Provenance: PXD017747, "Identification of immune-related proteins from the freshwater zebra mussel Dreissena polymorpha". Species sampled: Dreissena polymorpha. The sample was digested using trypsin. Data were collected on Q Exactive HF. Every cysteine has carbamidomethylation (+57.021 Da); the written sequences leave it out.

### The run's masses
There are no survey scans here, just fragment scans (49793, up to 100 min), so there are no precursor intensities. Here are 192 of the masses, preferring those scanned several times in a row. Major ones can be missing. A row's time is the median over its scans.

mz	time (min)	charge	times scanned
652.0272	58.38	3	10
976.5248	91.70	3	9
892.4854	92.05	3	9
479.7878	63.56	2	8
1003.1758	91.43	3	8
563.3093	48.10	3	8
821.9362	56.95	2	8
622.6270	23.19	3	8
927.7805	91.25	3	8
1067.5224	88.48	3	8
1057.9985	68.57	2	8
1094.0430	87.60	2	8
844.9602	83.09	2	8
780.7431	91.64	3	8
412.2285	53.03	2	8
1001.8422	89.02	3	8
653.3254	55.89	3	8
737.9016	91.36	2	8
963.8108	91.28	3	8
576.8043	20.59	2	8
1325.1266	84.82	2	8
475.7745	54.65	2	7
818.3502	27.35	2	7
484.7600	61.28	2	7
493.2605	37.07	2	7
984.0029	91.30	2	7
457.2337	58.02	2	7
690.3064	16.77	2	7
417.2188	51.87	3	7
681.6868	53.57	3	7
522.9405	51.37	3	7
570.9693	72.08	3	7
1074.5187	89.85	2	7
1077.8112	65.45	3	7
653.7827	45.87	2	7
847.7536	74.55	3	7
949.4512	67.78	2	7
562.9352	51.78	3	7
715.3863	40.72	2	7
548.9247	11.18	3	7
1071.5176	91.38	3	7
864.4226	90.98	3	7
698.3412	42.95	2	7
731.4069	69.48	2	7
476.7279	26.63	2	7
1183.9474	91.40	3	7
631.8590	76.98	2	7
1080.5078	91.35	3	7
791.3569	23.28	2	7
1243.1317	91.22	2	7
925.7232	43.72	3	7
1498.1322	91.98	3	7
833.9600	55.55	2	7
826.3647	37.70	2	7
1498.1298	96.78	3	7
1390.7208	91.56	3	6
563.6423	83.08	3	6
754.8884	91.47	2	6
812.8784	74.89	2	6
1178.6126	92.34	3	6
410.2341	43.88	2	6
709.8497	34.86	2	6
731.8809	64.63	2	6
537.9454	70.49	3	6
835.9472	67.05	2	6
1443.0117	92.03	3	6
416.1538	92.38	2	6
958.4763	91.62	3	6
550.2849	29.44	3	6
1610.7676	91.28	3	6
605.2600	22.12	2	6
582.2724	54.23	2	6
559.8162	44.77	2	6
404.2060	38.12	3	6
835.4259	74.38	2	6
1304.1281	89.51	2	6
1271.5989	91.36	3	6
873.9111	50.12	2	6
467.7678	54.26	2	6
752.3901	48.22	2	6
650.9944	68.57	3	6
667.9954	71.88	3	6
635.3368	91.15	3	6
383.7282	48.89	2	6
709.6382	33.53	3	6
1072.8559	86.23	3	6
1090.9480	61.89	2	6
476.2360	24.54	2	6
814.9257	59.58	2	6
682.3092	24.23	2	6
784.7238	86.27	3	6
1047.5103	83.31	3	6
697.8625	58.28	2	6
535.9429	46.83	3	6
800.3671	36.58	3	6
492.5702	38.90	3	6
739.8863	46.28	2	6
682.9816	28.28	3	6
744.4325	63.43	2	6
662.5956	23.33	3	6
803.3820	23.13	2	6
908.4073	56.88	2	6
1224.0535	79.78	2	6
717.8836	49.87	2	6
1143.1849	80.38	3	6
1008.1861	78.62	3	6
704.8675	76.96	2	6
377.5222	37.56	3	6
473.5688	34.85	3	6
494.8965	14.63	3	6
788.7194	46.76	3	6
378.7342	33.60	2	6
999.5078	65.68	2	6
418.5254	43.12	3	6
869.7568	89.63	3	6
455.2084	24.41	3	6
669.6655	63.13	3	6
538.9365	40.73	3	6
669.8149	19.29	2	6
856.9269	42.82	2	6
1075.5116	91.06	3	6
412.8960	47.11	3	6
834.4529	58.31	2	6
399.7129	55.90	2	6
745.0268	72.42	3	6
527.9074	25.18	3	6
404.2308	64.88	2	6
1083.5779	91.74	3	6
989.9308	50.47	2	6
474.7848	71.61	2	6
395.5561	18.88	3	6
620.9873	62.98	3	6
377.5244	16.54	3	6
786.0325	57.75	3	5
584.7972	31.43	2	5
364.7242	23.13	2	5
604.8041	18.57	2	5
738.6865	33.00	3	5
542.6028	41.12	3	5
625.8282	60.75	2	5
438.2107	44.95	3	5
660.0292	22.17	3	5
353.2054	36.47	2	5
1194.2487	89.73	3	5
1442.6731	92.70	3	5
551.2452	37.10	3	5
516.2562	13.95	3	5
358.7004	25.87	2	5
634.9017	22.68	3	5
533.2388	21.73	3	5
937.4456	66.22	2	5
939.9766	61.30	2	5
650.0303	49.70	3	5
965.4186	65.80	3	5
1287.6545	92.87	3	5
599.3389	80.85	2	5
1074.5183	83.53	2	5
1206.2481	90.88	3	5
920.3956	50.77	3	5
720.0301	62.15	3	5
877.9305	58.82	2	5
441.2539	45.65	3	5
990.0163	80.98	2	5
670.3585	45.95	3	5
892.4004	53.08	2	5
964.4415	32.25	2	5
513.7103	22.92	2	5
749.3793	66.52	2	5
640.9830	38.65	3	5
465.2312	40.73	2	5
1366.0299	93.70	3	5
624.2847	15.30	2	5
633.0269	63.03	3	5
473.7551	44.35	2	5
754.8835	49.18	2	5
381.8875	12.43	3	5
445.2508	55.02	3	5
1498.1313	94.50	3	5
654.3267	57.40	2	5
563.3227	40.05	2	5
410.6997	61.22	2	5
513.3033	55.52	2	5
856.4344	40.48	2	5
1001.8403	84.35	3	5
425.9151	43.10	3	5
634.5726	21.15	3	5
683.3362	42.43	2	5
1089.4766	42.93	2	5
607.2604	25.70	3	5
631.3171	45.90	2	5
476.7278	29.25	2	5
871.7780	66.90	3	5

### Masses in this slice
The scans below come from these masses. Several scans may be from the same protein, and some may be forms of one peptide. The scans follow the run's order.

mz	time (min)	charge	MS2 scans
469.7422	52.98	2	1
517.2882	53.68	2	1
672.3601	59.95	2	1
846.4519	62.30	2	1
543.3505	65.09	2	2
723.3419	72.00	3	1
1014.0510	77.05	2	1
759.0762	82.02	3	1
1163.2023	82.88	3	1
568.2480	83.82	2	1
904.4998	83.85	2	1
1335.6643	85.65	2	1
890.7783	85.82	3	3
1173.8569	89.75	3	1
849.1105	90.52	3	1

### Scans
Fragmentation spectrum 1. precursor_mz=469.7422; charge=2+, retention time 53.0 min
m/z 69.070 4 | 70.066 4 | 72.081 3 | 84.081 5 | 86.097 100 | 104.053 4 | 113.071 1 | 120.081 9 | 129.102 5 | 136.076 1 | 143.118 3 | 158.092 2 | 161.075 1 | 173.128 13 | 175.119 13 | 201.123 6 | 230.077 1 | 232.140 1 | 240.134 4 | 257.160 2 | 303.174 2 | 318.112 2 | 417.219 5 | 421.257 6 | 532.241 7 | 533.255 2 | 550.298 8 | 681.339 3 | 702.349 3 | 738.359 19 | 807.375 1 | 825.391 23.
Best hit: ISGMEFVR (prob. 99%)
Protein: Dihydropyrimidine dehydrogenase [NADP(+)] (DPMN_064055, A0A9D4CCY5)
Ion assignments: immonium L/I (86.10), y7 (825.39), y6 (738.36), a2 (173.13), y1 (175.12), immonium F (120.08), y4 (550.30), b2 (201.12), y3 (421.26), immonium M (104.05), b3-H2O (240.13), immonium V (72.08), y5 (681.34), y1-NH3 (158.09), y2-NH3 (257.16), internal GME (318.11), y7-H2O (807.38)

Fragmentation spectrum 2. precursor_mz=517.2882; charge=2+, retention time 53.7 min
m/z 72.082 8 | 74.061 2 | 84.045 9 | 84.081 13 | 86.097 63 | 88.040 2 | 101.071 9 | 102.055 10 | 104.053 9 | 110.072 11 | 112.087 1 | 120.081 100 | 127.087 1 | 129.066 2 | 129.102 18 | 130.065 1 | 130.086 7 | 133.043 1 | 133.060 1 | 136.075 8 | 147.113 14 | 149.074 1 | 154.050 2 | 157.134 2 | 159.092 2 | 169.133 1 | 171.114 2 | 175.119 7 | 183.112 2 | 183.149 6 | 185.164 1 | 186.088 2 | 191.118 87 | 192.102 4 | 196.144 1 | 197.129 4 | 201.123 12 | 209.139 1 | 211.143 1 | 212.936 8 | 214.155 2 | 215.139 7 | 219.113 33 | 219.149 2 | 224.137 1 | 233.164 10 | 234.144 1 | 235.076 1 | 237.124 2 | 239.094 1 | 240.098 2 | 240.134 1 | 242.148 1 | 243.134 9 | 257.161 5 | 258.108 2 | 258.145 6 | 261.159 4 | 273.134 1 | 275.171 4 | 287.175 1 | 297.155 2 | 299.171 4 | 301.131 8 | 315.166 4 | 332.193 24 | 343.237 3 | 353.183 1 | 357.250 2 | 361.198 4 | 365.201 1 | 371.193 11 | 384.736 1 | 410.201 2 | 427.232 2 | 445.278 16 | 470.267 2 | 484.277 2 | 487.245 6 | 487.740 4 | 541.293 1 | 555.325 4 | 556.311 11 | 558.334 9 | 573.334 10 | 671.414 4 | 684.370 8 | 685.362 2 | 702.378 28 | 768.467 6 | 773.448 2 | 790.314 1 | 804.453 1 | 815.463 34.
Best hit: AFLEQLGQK (prob. 99%)
Protein: Uncharacterized protein (DPMN_004526, A0A9D4RVZ9)
Ion assignments: immonium F (120.08), a2 (191.12), immonium L/I (86.10), y7 (815.46), b2 (219.11), b6 (702.38), b3 (332.19), y1-H2O (129.10), y4 (445.28), y1 (147.11), immonium K-NH3 (84.08), y5-NH3 (556.31), internal LEQ (371.19), immonium E (102.06), internal FL-CO (233.16), y5 (573.33), immonium E-H2O (84.05), internal LE (243.13), immonium Q (101.07), b6-H2O (684.37), y1-NH3 (130.09), internal LE-CO (215.14), y2-NH3 (258.15), y2-H2O (257.16), internal QLG (299.17), y3-NH3 (315.17), internal FL (261.16), y2 (275.17), internal EQ (258.11), internal EQ-H2O (240.10), internal LG (171.11), b6-NH3 (685.36), internal GQ (186.09), internal QLGQ (427.23), internal QL-CO (214.16), internal LEQL (484.28), internal LEQ-H2O (353.18), internal QL (242.15), y5++ (287.18)

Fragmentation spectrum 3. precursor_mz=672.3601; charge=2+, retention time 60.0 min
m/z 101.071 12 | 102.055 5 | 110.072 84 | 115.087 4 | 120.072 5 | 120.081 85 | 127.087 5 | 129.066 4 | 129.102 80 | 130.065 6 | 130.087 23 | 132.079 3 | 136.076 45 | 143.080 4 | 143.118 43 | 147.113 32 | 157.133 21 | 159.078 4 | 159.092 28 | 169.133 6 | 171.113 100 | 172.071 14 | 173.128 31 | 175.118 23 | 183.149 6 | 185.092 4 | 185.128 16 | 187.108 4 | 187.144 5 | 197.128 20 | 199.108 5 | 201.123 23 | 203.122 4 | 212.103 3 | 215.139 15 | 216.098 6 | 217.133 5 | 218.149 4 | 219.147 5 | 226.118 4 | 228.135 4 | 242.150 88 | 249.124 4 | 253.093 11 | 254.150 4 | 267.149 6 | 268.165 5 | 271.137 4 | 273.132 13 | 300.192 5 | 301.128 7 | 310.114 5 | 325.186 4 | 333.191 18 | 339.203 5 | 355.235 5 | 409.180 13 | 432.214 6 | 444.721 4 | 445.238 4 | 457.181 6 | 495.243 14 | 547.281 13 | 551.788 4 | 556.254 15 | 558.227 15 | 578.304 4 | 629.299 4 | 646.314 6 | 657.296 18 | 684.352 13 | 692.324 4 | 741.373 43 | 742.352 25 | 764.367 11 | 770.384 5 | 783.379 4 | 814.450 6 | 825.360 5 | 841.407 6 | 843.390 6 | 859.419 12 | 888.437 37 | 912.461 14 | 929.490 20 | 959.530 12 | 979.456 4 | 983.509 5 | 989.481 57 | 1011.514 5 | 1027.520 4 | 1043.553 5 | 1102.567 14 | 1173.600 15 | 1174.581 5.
Best hit: VAALTFGHDVWK (prob. 99%)
Protein: VWFA domain-containing protein (DPMN_110612, A0A9D4KCQ4)
Ion assignments: b2 (171.11), b3 (242.15), immonium F (120.08), immonium H (110.07), y1-H2O (129.10), y8 (989.48), a2 (143.12), y6 (741.37), y7 (888.44), y1 (147.11), immonium W (159.09), y1-NH3 (130.09), internal AL-CO (157.13), internal LT-H2O (197.13), y2 (333.19), internal AL (185.13), y10 (1173.60), internal LT (215.14), b9 (912.46), y8++ (495.24), y9 (1102.57), internal GHDV (409.18), y4 (547.28), y5 (684.35), internal HD (253.09), internal FGHD (457.18), internal LT-CO (187.14), internal GHD (310.11), b10 (1011.51), b4 (355.24), y10-H2O++ (578.30), y7++ (444.72), internal AA-CO (115.09), y9++ (551.79), internal AA (143.08), internal TF (249.12)

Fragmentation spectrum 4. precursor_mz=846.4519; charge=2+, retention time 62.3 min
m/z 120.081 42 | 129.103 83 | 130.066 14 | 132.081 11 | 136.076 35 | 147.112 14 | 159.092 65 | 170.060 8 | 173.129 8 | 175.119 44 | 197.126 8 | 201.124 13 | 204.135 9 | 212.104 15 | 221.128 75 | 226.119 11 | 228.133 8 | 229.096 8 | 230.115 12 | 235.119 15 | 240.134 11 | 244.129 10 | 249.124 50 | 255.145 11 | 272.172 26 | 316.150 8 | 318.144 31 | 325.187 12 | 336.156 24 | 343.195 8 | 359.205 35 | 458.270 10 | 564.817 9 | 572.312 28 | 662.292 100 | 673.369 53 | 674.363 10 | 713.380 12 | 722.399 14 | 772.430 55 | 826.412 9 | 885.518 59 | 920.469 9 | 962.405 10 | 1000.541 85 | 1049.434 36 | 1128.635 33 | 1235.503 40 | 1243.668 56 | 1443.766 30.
Best hit: TFSLDKDLVTNVSPR (prob. 99%)
Protein: Dihydropyrimidine dehydrogenase [NADP(+)] (DPMN_064055, A0A9D4CCY5)
Ion assignments: y9 (1000.54), a2 (221.13), y8 (885.52), y11 (1243.67), y7 (772.43), y6 (673.37), b2 (249.12), y1 (175.12), immonium F (120.08), y3 (359.21), y10 (1128.64), b3-H2O (318.14), y13 (1443.77), y5 (572.31), y2 (272.17), b3 (336.16), y13++ (722.40), internal SL (201.12), y13-H2O++ (713.38), y2-NH3 (255.15), b6-H2O (674.36), internal DK (244.13), y4 (458.27), y10++ (564.82), b8 (920.47), internal SL-CO (173.13), internal SLD (316.15)
Another precursor seems to contribute: QTLLWSNADPTCER (2+, m/z 845.90): b2 (230.12), b3 (343.20), y5 (662.29), y8 (962.41), y9 (1049.43), y10 (1235.50)

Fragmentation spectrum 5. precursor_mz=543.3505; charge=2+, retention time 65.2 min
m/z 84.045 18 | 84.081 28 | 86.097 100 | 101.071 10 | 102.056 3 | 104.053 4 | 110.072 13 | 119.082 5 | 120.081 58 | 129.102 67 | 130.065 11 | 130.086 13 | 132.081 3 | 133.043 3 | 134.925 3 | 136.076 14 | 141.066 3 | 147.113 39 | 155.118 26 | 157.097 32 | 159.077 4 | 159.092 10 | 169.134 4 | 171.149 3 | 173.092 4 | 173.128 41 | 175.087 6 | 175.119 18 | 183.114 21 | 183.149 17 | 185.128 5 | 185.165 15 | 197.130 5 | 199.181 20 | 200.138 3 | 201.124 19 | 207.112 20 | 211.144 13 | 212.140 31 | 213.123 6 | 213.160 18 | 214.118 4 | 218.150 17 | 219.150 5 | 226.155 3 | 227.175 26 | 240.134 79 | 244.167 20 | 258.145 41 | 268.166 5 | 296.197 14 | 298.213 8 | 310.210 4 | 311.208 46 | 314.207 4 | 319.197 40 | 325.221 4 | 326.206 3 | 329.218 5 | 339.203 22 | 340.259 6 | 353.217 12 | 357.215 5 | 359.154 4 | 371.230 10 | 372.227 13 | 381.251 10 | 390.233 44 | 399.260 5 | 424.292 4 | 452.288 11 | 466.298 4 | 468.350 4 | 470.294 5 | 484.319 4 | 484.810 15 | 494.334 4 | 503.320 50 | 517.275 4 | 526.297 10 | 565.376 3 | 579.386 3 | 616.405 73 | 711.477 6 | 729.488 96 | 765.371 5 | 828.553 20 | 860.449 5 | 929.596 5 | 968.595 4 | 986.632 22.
Best hit: VGTVLLLATAK (prob. 99%)
Protein: Uncharacterized protein (DPMN_178345, A0A9D4EBX0)
Ion assignments: immonium L/I (86.10), y7 (729.49), b3-H2O (240.13), y6 (616.41), a2 (129.10), y5 (503.32), y4 (390.23), b3 (258.15), y3 (319.20), y1 (147.11), b2 (157.10), immonium K-NH3 (84.08), internal LL (227.18), b4-H2O (339.20), y10 (986.63), y8 (828.55), internal LL-CO (199.18), y2-NH3 (201.12), internal VL (213.16), y2 (218.15), y10-H2O++ (484.81), internal VL-CO (185.17), internal TVL-H2O (296.20), y1-NH3 (130.09), y4-H2O (372.23), b5-H2O (452.29), internal GTVL (371.23), internal LLA (298.21), y7-H2O (711.48), internal LLL (340.26), b5 (470.29), y9 (929.60), a4 (329.22), b4 (357.22), internal LLAT (399.26), internal LA (185.13), internal AT (173.09), internal TVL (314.21), internal GT (159.08), b6-H2O (565.38), y2-H2O (200.14), internal GT-H2O (141.07)

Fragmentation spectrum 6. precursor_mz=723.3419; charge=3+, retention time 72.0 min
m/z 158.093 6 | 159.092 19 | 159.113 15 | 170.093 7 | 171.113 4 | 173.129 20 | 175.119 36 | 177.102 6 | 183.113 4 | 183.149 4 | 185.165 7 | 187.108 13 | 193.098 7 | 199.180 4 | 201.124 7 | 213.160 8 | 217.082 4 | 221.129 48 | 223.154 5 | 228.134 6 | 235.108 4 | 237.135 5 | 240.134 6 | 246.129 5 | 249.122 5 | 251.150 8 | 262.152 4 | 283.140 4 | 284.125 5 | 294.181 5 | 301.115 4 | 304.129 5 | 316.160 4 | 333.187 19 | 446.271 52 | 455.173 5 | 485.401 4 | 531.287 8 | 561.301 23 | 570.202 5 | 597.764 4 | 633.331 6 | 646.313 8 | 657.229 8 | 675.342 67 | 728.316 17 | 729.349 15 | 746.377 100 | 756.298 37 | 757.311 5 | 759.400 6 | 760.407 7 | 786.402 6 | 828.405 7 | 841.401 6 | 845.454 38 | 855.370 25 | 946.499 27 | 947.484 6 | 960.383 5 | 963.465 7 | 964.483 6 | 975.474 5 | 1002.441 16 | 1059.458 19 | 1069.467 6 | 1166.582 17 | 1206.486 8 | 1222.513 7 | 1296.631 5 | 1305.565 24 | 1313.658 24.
Best hit: VSDAMDHVFGYTVANDLSAR (prob. 99%)
Protein: Fumarylacetoacetase-like C-terminal domain-containing protein (DPMN_010756, A0A9D4MZA8)
Ion assignments: y7 (746.38), y6 (675.34), y4 (446.27), y8 (845.45), b7 (756.30), y1 (175.12), y9 (946.50), b8 (855.37), b12-H2O (1305.57), y12 (1313.66), y5 (561.30), internal TV-CO (173.13), b10 (1059.46), y3 (333.19), y11 (1166.58), b9 (1002.44), a2 (159.11), y7-NH3 (729.35), b2 (187.11), internal TV (201.12), b11 (1222.51), y1-NH3 (158.09), y12-NH3 (1296.63), b3-H2O (284.13), internal HV (237.14), internal AMDH (455.17), y3-NH3 (316.16), internal VA (171.11), internal AND (301.12), internal TV-H2O (183.11)

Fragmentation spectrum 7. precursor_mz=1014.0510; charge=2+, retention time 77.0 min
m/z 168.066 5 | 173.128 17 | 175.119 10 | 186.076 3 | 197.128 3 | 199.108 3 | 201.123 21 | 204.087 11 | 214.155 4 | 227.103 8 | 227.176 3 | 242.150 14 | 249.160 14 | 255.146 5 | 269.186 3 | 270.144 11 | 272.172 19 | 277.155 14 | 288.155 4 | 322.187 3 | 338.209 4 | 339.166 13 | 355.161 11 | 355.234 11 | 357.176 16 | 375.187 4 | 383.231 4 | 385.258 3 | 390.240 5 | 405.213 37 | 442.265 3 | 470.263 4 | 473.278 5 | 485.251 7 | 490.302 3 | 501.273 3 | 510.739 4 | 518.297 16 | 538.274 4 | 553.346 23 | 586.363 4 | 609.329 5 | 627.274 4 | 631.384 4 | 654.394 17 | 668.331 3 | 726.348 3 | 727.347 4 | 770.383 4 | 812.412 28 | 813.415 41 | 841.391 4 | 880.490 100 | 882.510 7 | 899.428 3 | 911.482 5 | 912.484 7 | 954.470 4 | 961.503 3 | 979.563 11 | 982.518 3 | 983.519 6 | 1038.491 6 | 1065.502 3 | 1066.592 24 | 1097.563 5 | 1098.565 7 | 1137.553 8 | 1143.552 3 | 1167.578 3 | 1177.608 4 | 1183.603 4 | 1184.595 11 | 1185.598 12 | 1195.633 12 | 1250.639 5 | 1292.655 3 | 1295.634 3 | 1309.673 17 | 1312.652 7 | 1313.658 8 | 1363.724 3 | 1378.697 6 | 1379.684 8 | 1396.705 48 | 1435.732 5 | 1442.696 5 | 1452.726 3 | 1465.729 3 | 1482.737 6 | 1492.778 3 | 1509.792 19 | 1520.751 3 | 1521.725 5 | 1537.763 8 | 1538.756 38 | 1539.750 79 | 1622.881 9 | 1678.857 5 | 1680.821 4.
Best hit: YLQLLSNESVPETPALPR (prob. 90%)
Protein: Dihydropyrimidine dehydrogenase [NADP(+)] (DPMN_064055, A0A9D4CCY5)
Ion assignments: y8 (880.49), y13 (1396.71), b3 (405.21), y10 (1066.59), y5 (553.35), internal LS (201.12), y2 (272.17), y14 (1509.79), y6 (654.39), y12 (1309.67), internal LS-CO (173.13), b4 (518.30), b2 (277.16), a2 (249.16), internal LQ (242.15), y11 (1195.63), y9 (979.56), internal LQL (355.23), internal TPA (270.14), y1 (175.12), y15 (1622.88), internal PE (227.10), y13-NH3 (1379.68), y13-H2O (1378.70), internal PETPAL (609.33), y2-NH3 (255.15), b5 (631.38), internal LQ-CO (214.16), internal TPAL (383.23), internal QLLS (442.27), internal LL (227.18), b8 (961.50), y12-NH3 (1292.66), internal TP (199.11), y3 (385.26), a4 (490.30), y14-NH3 (1492.78), internal VP (197.13), b4-NH3 (501.27)

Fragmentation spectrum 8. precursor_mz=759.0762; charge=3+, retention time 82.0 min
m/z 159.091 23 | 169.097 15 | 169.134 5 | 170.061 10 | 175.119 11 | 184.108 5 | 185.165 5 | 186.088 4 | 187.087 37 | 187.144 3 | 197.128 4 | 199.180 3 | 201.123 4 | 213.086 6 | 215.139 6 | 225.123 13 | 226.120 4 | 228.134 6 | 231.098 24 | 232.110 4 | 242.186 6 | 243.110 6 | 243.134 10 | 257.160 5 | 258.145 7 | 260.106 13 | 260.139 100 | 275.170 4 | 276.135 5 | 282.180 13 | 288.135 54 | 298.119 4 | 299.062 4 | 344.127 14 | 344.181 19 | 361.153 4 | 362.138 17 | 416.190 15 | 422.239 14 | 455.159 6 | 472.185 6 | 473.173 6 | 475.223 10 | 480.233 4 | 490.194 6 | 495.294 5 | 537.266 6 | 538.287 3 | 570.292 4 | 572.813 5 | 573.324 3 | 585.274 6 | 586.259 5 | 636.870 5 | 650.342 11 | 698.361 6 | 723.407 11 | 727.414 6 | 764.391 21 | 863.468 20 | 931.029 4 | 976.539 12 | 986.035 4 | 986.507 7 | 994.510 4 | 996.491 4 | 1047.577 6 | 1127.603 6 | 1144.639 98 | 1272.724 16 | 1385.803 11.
Best hit: TWQMTEILKPAIVNLDFQK (prob. 99%)
Protein: Acid ceramidase (DPMN_108681, A0A9D4K9A5)
Ion assignments: a2 (260.14), y10 (1144.64), b2 (288.14), internal TE (231.10), immonium W (159.09), y6 (764.39), y7 (863.47), internal TEI (344.18), internal MTE (362.14), y11 (1272.72), internal PA (169.10), b3 (416.19), y3 (422.24), internal MTE-H2O (344.13), internal EI-H2O (225.12), internal PAI (282.18), internal QM (260.11), y8 (976.54), y5 (650.34), y12 (1385.80), internal MTEI (475.22), internal EI (243.13), y2-NH3 (258.15), b12-NH3++ (698.36), internal LK (242.19), internal QMTE (490.19), y4 (537.27), y10-NH3 (1127.60), internal NL (228.13), internal TE-H2O (213.09), internal EI-CO (215.14), y9 (1047.58), y10++ (572.81), y2-H2O (257.16), y11++ (636.87), internal FQ (276.14), internal PAIVN (495.29), internal QM-CO (232.11), y17-NH3++ (986.04), internal QMT (361.15), y2 (275.17)

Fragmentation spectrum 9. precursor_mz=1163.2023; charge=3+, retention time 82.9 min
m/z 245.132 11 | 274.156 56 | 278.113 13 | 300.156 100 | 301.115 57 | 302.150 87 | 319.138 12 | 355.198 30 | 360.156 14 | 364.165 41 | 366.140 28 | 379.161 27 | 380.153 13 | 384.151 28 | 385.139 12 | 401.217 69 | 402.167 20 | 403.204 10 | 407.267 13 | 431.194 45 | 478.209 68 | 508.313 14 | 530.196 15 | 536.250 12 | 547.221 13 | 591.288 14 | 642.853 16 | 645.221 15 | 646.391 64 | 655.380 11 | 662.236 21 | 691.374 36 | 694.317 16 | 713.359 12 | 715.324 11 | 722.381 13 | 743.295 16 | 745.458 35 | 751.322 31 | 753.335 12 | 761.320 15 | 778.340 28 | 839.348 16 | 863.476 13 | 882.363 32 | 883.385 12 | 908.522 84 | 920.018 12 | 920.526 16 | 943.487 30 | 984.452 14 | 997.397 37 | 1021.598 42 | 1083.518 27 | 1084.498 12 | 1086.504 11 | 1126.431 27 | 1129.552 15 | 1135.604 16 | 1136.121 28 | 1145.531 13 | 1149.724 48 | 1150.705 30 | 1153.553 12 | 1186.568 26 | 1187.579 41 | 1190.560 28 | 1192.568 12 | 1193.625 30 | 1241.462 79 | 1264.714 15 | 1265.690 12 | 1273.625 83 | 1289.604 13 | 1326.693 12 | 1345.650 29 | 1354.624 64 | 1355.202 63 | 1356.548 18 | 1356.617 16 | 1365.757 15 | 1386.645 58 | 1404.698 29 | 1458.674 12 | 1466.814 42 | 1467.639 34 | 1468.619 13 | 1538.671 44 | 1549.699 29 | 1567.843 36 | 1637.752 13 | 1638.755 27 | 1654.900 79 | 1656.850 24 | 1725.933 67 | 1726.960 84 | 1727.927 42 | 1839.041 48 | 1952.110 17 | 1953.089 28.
Best hit: ALDMIGSYGDLN(+0.98)NKEQVVALIDEDMCINCGK as its M+1 isotope (prob. 25%) / ALDMIGSYGDLNNKEQVVALIDEDMCINCGK as its M+2 isotope (prob. 25%) / ALDMIGSYGDLNN(+0.98)KEQVVALIDEDMCINCGK as its M+1 isotope (prob. 25%) / ALDMIGSYGDLNNKEQ(+0.98)VVALIDEDMCINCGK as its M+1 isotope (prob. 5%)
The extra dalton could be deamidation or an isotope peak.
Protein: Dihydropyrimidine dehydrogenase [NADP(+)] (DPMN_064055, A0A9D4CCY5)
Ion assignments, assuming the first: b3 (300.16), y10 (1241.46), y4 (478.21), b4 (431.19), y13 (1538.67), y3 (364.17), y8 (997.40), y12 (1467.64), y7 (882.36), y6 (751.32), y9 (1126.43), y14 M+1 (1638.76), y13-NH3++ (761.32), y5 (591.29), y14 (1637.75), a4 (403.20)

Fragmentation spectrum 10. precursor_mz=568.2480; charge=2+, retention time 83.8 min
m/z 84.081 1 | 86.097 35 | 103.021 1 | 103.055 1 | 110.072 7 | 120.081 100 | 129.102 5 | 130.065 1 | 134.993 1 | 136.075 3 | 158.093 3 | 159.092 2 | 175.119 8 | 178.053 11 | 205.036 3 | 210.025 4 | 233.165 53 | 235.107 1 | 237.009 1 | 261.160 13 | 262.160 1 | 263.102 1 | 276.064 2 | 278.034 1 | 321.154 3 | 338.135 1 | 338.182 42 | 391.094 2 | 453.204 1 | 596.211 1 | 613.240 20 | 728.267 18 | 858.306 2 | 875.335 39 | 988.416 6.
Best hit: FLFDCDYR (prob. 99%)
Protein: Defensin (DPMN_141107, A0A9D4GBP8)
Ion assignments: immonium F (120.08), a2 (233.17), y2 (338.18), y6 (875.34), immonium L/I (86.10), y4 (613.24), y5 (728.27), b2 (261.16), y1 (175.12), y7 (988.42), immonium Y (136.08), y2-NH3 (321.15), y1-NH3 (158.09), y6-NH3 (858.31), internal DC (276.06), internal DCD (391.09), internal FD-CO (235.11), internal FD (263.10), y3 (453.20), y4-NH3 (596.21)

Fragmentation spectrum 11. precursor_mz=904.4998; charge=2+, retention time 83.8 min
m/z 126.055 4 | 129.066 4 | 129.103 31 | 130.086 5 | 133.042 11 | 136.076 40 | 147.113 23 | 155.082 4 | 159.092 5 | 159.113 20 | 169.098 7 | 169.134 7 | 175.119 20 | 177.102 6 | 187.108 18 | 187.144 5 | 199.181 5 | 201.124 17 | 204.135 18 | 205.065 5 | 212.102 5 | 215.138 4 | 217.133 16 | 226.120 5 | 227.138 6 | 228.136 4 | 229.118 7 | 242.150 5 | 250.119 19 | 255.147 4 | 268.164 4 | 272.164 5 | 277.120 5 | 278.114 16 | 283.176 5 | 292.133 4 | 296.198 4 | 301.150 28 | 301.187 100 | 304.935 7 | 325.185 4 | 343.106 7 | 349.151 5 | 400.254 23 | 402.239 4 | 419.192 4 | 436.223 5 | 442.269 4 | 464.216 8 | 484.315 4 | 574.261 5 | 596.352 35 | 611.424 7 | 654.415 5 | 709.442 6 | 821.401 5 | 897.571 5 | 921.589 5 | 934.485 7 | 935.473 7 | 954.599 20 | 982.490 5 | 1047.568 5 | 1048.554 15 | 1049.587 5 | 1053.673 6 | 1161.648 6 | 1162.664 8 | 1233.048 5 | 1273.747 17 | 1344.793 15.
Best hit: SVNYAGYVGILTGIVPGK (prob. 99%)
Protein: Acid ceramidase (DPMN_108681, A0A9D4K9A5)
Ion assignments: y3 (301.19), immonium Y (136.08), y1-H2O (129.10), b3 (301.15), y4 (400.25), y1 (147.11), a2 (159.11), y10 (954.60), internal NY-CO (250.12), b2 (187.11), y2 (204.14), y13 (1273.75), internal NY (278.11), y14 (1344.79), b4 (464.22), b2-H2O (169.10), y11 (1053.67), y1-NH3 (130.09), b6-H2O (574.26), internal NYA (349.15), y3-H2O (283.18), a4 (436.22), y9 (897.57), internal LT-CO (187.14), internal LT (215.14), internal PG (155.08), internal AG (129.07)

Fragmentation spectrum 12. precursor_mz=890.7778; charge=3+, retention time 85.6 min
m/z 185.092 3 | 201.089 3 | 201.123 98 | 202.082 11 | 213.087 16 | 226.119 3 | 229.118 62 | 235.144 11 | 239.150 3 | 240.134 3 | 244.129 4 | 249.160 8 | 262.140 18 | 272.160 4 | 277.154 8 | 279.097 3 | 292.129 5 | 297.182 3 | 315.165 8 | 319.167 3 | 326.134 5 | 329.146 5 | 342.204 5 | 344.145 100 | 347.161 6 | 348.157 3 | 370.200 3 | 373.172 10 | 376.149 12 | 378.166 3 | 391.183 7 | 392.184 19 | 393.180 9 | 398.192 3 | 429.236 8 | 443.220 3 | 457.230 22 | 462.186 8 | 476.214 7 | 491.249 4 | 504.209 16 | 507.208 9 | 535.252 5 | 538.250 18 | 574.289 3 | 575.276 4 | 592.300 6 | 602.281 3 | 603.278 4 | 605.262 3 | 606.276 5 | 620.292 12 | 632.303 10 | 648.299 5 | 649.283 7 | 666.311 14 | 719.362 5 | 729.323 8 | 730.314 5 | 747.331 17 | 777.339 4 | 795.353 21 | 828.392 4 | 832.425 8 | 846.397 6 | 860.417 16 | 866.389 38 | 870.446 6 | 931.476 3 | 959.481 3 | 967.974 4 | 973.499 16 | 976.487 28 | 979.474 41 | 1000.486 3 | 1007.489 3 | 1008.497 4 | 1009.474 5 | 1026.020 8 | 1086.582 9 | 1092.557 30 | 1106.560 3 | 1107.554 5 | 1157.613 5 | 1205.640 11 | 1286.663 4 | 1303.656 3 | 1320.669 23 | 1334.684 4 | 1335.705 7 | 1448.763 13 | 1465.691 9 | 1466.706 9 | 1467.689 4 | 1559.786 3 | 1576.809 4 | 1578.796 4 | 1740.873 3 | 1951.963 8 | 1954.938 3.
Best hit: DLDLYVPDYQKDIILAEQFEDK (prob. 75%)
Ion assignments: b3 (344.15), a2 (201.12), b2 (229.12), y8 (979.47), y7 (866.39), y9 (1092.56), y16++ (976.49), y11 (1320.67), b4 (457.23), y6 (795.35), internal DLY (392.18), y2 (262.14), y4 (538.25), internal PDYQKD (747.33), internal PD (213.09), internal PDYQ (504.21), y5 (666.31), y12 (1448.76), internal PDY (376.15), b5 (620.29), y10 (1205.64), y3-H2O (373.17), internal PDYQK (632.30), b12 M+1 (1466.71), b12 (1465.69), internal LY (277.15), internal LY-CO (249.16), y17++ (1026.02), y16 (1951.96), a4 (429.24), y3 (391.18), internal AEQF (476.21), y5-NH3 (649.28), y14++ (870.45), a5 (592.30), b6 (719.36), y5-H2O (648.30), y18++ (1107.55), internal LDL (342.20), internal AEQ (329.15), internal YQ (292.13), b3-H2O (326.13), internal DYQK (535.25), y16-NH3++ (967.97), y6-H2O (777.34), internal DLYV (491.25), y2-H2O (244.13), y13 (1576.81), y13-NH3 (1559.79), internal PD-CO (185.09), b5-H2O (602.28), internal AE (201.09), internal DY (279.10)

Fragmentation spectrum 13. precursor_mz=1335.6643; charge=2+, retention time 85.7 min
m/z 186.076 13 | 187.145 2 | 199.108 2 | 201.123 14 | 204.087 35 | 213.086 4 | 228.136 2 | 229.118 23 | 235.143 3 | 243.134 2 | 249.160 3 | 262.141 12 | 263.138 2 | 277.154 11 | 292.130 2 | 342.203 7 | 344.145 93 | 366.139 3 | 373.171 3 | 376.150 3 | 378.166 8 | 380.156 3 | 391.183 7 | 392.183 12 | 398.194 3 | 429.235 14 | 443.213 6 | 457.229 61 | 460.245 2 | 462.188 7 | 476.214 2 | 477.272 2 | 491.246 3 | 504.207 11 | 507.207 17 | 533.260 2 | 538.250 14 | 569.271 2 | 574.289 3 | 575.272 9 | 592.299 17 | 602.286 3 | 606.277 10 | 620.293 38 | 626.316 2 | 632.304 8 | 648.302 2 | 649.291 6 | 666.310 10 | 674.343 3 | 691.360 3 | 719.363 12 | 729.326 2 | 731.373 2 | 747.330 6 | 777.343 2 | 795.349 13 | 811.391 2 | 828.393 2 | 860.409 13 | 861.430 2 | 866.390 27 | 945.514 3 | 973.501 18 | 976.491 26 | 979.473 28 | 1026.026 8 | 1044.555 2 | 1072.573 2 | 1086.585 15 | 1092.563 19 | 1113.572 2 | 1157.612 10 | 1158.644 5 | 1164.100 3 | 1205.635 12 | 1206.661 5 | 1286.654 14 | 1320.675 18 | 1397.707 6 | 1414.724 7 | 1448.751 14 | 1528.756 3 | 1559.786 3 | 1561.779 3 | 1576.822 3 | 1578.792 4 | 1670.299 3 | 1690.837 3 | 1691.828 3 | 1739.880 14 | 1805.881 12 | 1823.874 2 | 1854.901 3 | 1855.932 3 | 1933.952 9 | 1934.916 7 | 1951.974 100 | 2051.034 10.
Best hit: DLDLYVPDYQKDIILAEQFEDK (prob. 75%)
Ion assignments: y16 (1951.97), b3 (344.15), b4 (457.23), b5 (620.29), y8 (979.47), y7 (866.39), y16++ (976.49), b2 (229.12), y9 (1092.56), y11 (1320.68), a5 (592.30), a4 (429.24), a2 (201.12), y14 (1739.88), y12 (1448.75), y4 (538.25), y6 (795.35), y2 (262.14), internal DLY (392.18), y10 (1205.64), b6 (719.36), internal PDYQ (504.21), internal LY (277.15), y17 (2051.03), y5 (666.31), y16-H2O (1933.95), y17++ (1026.03), internal PDYQK (632.30), internal LDL (342.20), y16-NH3 (1934.92), y3 (391.18), internal PDYQKD (747.33), y5-NH3 (649.29), b13 (1578.79), internal PD (213.09), y3-H2O (373.17), y13 (1576.82), y15 (1854.90), b14 (1691.83), b5-H2O (602.29), internal PDY (376.15), internal LY-CO (249.16), internal YV-CO (235.14), y13-NH3 (1559.79), y19++ (1164.10), internal AEQF (476.21), y14-H2O++ (861.43), internal YQ (292.13), y5-H2O (648.30), y6-H2O (777.34), internal YV (263.14)

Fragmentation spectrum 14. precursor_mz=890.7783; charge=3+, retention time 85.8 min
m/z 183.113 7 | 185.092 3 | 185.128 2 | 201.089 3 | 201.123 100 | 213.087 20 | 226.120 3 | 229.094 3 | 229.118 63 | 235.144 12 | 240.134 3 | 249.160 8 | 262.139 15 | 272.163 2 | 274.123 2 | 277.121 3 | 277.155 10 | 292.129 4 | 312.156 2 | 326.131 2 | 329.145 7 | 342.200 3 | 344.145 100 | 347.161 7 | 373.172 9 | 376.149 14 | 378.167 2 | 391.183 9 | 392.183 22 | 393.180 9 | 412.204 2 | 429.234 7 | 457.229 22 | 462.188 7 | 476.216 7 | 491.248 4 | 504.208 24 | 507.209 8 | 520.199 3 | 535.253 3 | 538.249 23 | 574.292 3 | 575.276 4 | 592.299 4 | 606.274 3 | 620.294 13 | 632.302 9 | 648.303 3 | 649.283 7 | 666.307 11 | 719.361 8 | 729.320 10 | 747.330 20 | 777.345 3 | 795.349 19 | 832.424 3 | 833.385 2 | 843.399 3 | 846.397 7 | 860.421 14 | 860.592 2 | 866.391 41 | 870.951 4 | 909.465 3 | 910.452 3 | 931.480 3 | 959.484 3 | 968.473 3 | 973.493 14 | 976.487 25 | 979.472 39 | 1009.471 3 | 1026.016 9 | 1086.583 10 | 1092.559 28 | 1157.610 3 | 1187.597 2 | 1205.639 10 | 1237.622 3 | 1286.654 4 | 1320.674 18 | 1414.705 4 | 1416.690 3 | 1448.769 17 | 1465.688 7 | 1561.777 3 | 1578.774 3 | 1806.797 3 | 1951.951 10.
Best hit: DLDLYVPDYQKDIILAEQFEDK (prob. 75%)
Ion assignments: a2 (201.12), b3 (344.15), b2 (229.12), y7 (866.39), y8 (979.47), y9 (1092.56), y16++ (976.49), internal PDYQ (504.21), y4 (538.25), internal DLY (392.18), b4 (457.23), internal PD (213.09), internal PDYQKD (747.33), y6 (795.35), y11 (1320.67), y12 (1448.77), y2 (262.14), internal PDY (376.15), b5 (620.29), y5 (666.31), y10 (1205.64), y16 (1951.95), internal LY (277.16), y17++ (1026.02), internal PDYQK (632.30), y3-H2O (373.17), y3 (391.18), internal LY-CO (249.16), b6 (719.36), internal AEQ (329.15), a4 (429.23), internal AEQF (476.22), y5-NH3 (649.28), b12 (1465.69), a5 (592.30), internal YQ (292.13), internal DLYV (491.25), y5-H2O (648.30), internal LDL (342.20), internal PD-CO (185.09), internal DYQK (535.25), y6-H2O (777.35), b13 (1578.77), internal VPD (312.16), b3-H2O (326.13), internal LA (185.13)

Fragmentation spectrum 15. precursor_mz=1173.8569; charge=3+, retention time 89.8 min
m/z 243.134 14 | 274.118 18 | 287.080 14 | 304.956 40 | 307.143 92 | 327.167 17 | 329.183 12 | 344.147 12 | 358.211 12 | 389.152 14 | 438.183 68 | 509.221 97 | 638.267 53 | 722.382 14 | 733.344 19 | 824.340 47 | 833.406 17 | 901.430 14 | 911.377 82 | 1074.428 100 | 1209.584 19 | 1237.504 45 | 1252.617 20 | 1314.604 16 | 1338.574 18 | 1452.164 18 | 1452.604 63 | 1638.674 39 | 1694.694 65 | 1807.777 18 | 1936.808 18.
Best hit: VTGSCLDFIDEFAKELGGQNTYYSWEAMCK (prob. 90%)
Protein: Uncharacterized protein (DPMN_045243, A0A9D4D5V9)
Ion assignments: y8 (1074.43), y4 (509.22), y2 (307.14), y7 (911.38), y3 (438.18), y14 (1694.69), y11 (1452.60), y5 (638.27), y6 (824.34), y9 (1237.50), internal SW (274.12), y16 (1936.81), y15 (1807.78), b4-H2O (327.17), internal EL (243.13), internal AKE (329.18)

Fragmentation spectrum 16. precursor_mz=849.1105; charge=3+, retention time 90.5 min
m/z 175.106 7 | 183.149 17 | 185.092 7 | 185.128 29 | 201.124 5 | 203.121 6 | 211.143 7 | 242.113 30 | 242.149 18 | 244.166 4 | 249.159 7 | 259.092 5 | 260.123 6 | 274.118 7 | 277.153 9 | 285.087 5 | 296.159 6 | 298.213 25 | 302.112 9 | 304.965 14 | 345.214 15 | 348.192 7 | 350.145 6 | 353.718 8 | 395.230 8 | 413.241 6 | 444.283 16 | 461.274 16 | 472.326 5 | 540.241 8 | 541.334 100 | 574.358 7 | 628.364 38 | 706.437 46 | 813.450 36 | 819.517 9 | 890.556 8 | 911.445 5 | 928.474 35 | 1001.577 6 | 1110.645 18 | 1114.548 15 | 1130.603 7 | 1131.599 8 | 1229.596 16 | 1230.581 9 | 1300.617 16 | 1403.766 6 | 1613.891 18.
Best hit: ALLYIQGLEELADWDGQSPPTVK as its M+2 isotope (prob. 99%)
Protein: Dihydropyrimidine dehydrogenase [NADP(+)] (DPMN_064055, A0A9D4CCY5)
Ion assignments: y5 (541.33), y6 (628.36), y8 (813.45), y9 (928.47), b2 (185.13), b3 (298.21), internal IQ (242.15), b4 (461.27), y4 (444.28), y12 (1300.62), y11 (1229.60), y10 (1114.55), internal DW (302.11), internal LY (277.15), internal PPTV (395.23), b10 M+1 (1131.60), internal SP (185.09), b10 (1130.60), internal LY-CO (249.16), internal DW-CO (274.12), b5 (574.36), b9 (1001.58), internal PPT (296.16), y9-NH3 (911.45), internal EE (259.09), internal TV (201.12)

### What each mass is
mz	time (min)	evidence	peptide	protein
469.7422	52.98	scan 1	ISGMEFVR	Dihydropyrimidine dehydrogenase [NADP(+)] (A0A9D4CCY5)
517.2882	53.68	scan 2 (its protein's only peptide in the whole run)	AFLEQLGQK	Uncharacterized protein (A0A9D4RVZ9) (rests on one peptide)
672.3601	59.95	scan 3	VAALTFGHDVWK	VWFA domain-containing protein (A0A9D4KCQ4)
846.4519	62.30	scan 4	TFSLDKDLVTNVSPR	Dihydropyrimidine dehydrogenase [NADP(+)] (A0A9D4CCY5)
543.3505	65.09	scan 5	VGTVLLLATAK	Uncharacterized protein (A0A9D4EBX0)
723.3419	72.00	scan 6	VSDAMDHVFGYTVANDLSAR	Fumarylacetoacetase-like C-terminal domain-containing protein (A0A9D4MZA8)
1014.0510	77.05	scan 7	YLQLLSNESVPETPALPR	Dihydropyrimidine dehydrogenase [NADP(+)] (A0A9D4CCY5)
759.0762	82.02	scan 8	TWQMTEILKPAIVNLDFQK	Acid ceramidase (A0A9D4K9A5)
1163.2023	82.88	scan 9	ALDMIGSYGDLN(+0.98)NKEQVVALIDEDMCINCGK as its M+1 isotope (uncertain)	Dihydropyrimidine dehydrogenase [NADP(+)] (A0A9D4CCY5)
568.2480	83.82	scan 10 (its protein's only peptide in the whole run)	FLFDCDYR	Defensin (A0A9D4GBP8) (rests on one peptide)
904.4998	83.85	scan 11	SVNYAGYVGILTGIVPGK	Acid ceramidase (A0A9D4K9A5)
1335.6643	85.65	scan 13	DLDLYVPDYQKDIILAEQFEDK (uncertain)	-
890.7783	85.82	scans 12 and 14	DLDLYVPDYQKDIILAEQFEDK (uncertain)	-
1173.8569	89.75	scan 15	VTGSCLDFIDEFAKELGGQNTYYSWEAMCK	Uncharacterized protein (A0A9D4D5V9)
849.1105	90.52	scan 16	ALLYIQGLEELADWDGQSPPTVK as its M+2 isotope	Dihydropyrimidine dehydrogenase [NADP(+)] (A0A9D4CCY5)

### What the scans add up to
- Scans 1, 4, 7, 9 and 16: 5 peptides of Dihydropyrimidine dehydrogenase [NADP(+)] (DPMN_064055, A0A9D4CCY5). These scans cover residues 403-410, 506-523, 575-589, 836-858 and 929-959 of its 1033 residues.
- Scans 8 and 11: 2 peptides of Acid ceramidase (DPMN_108681, A0A9D4K9A5). These scans cover residues 183-201 and 209-226 of its 402 residues.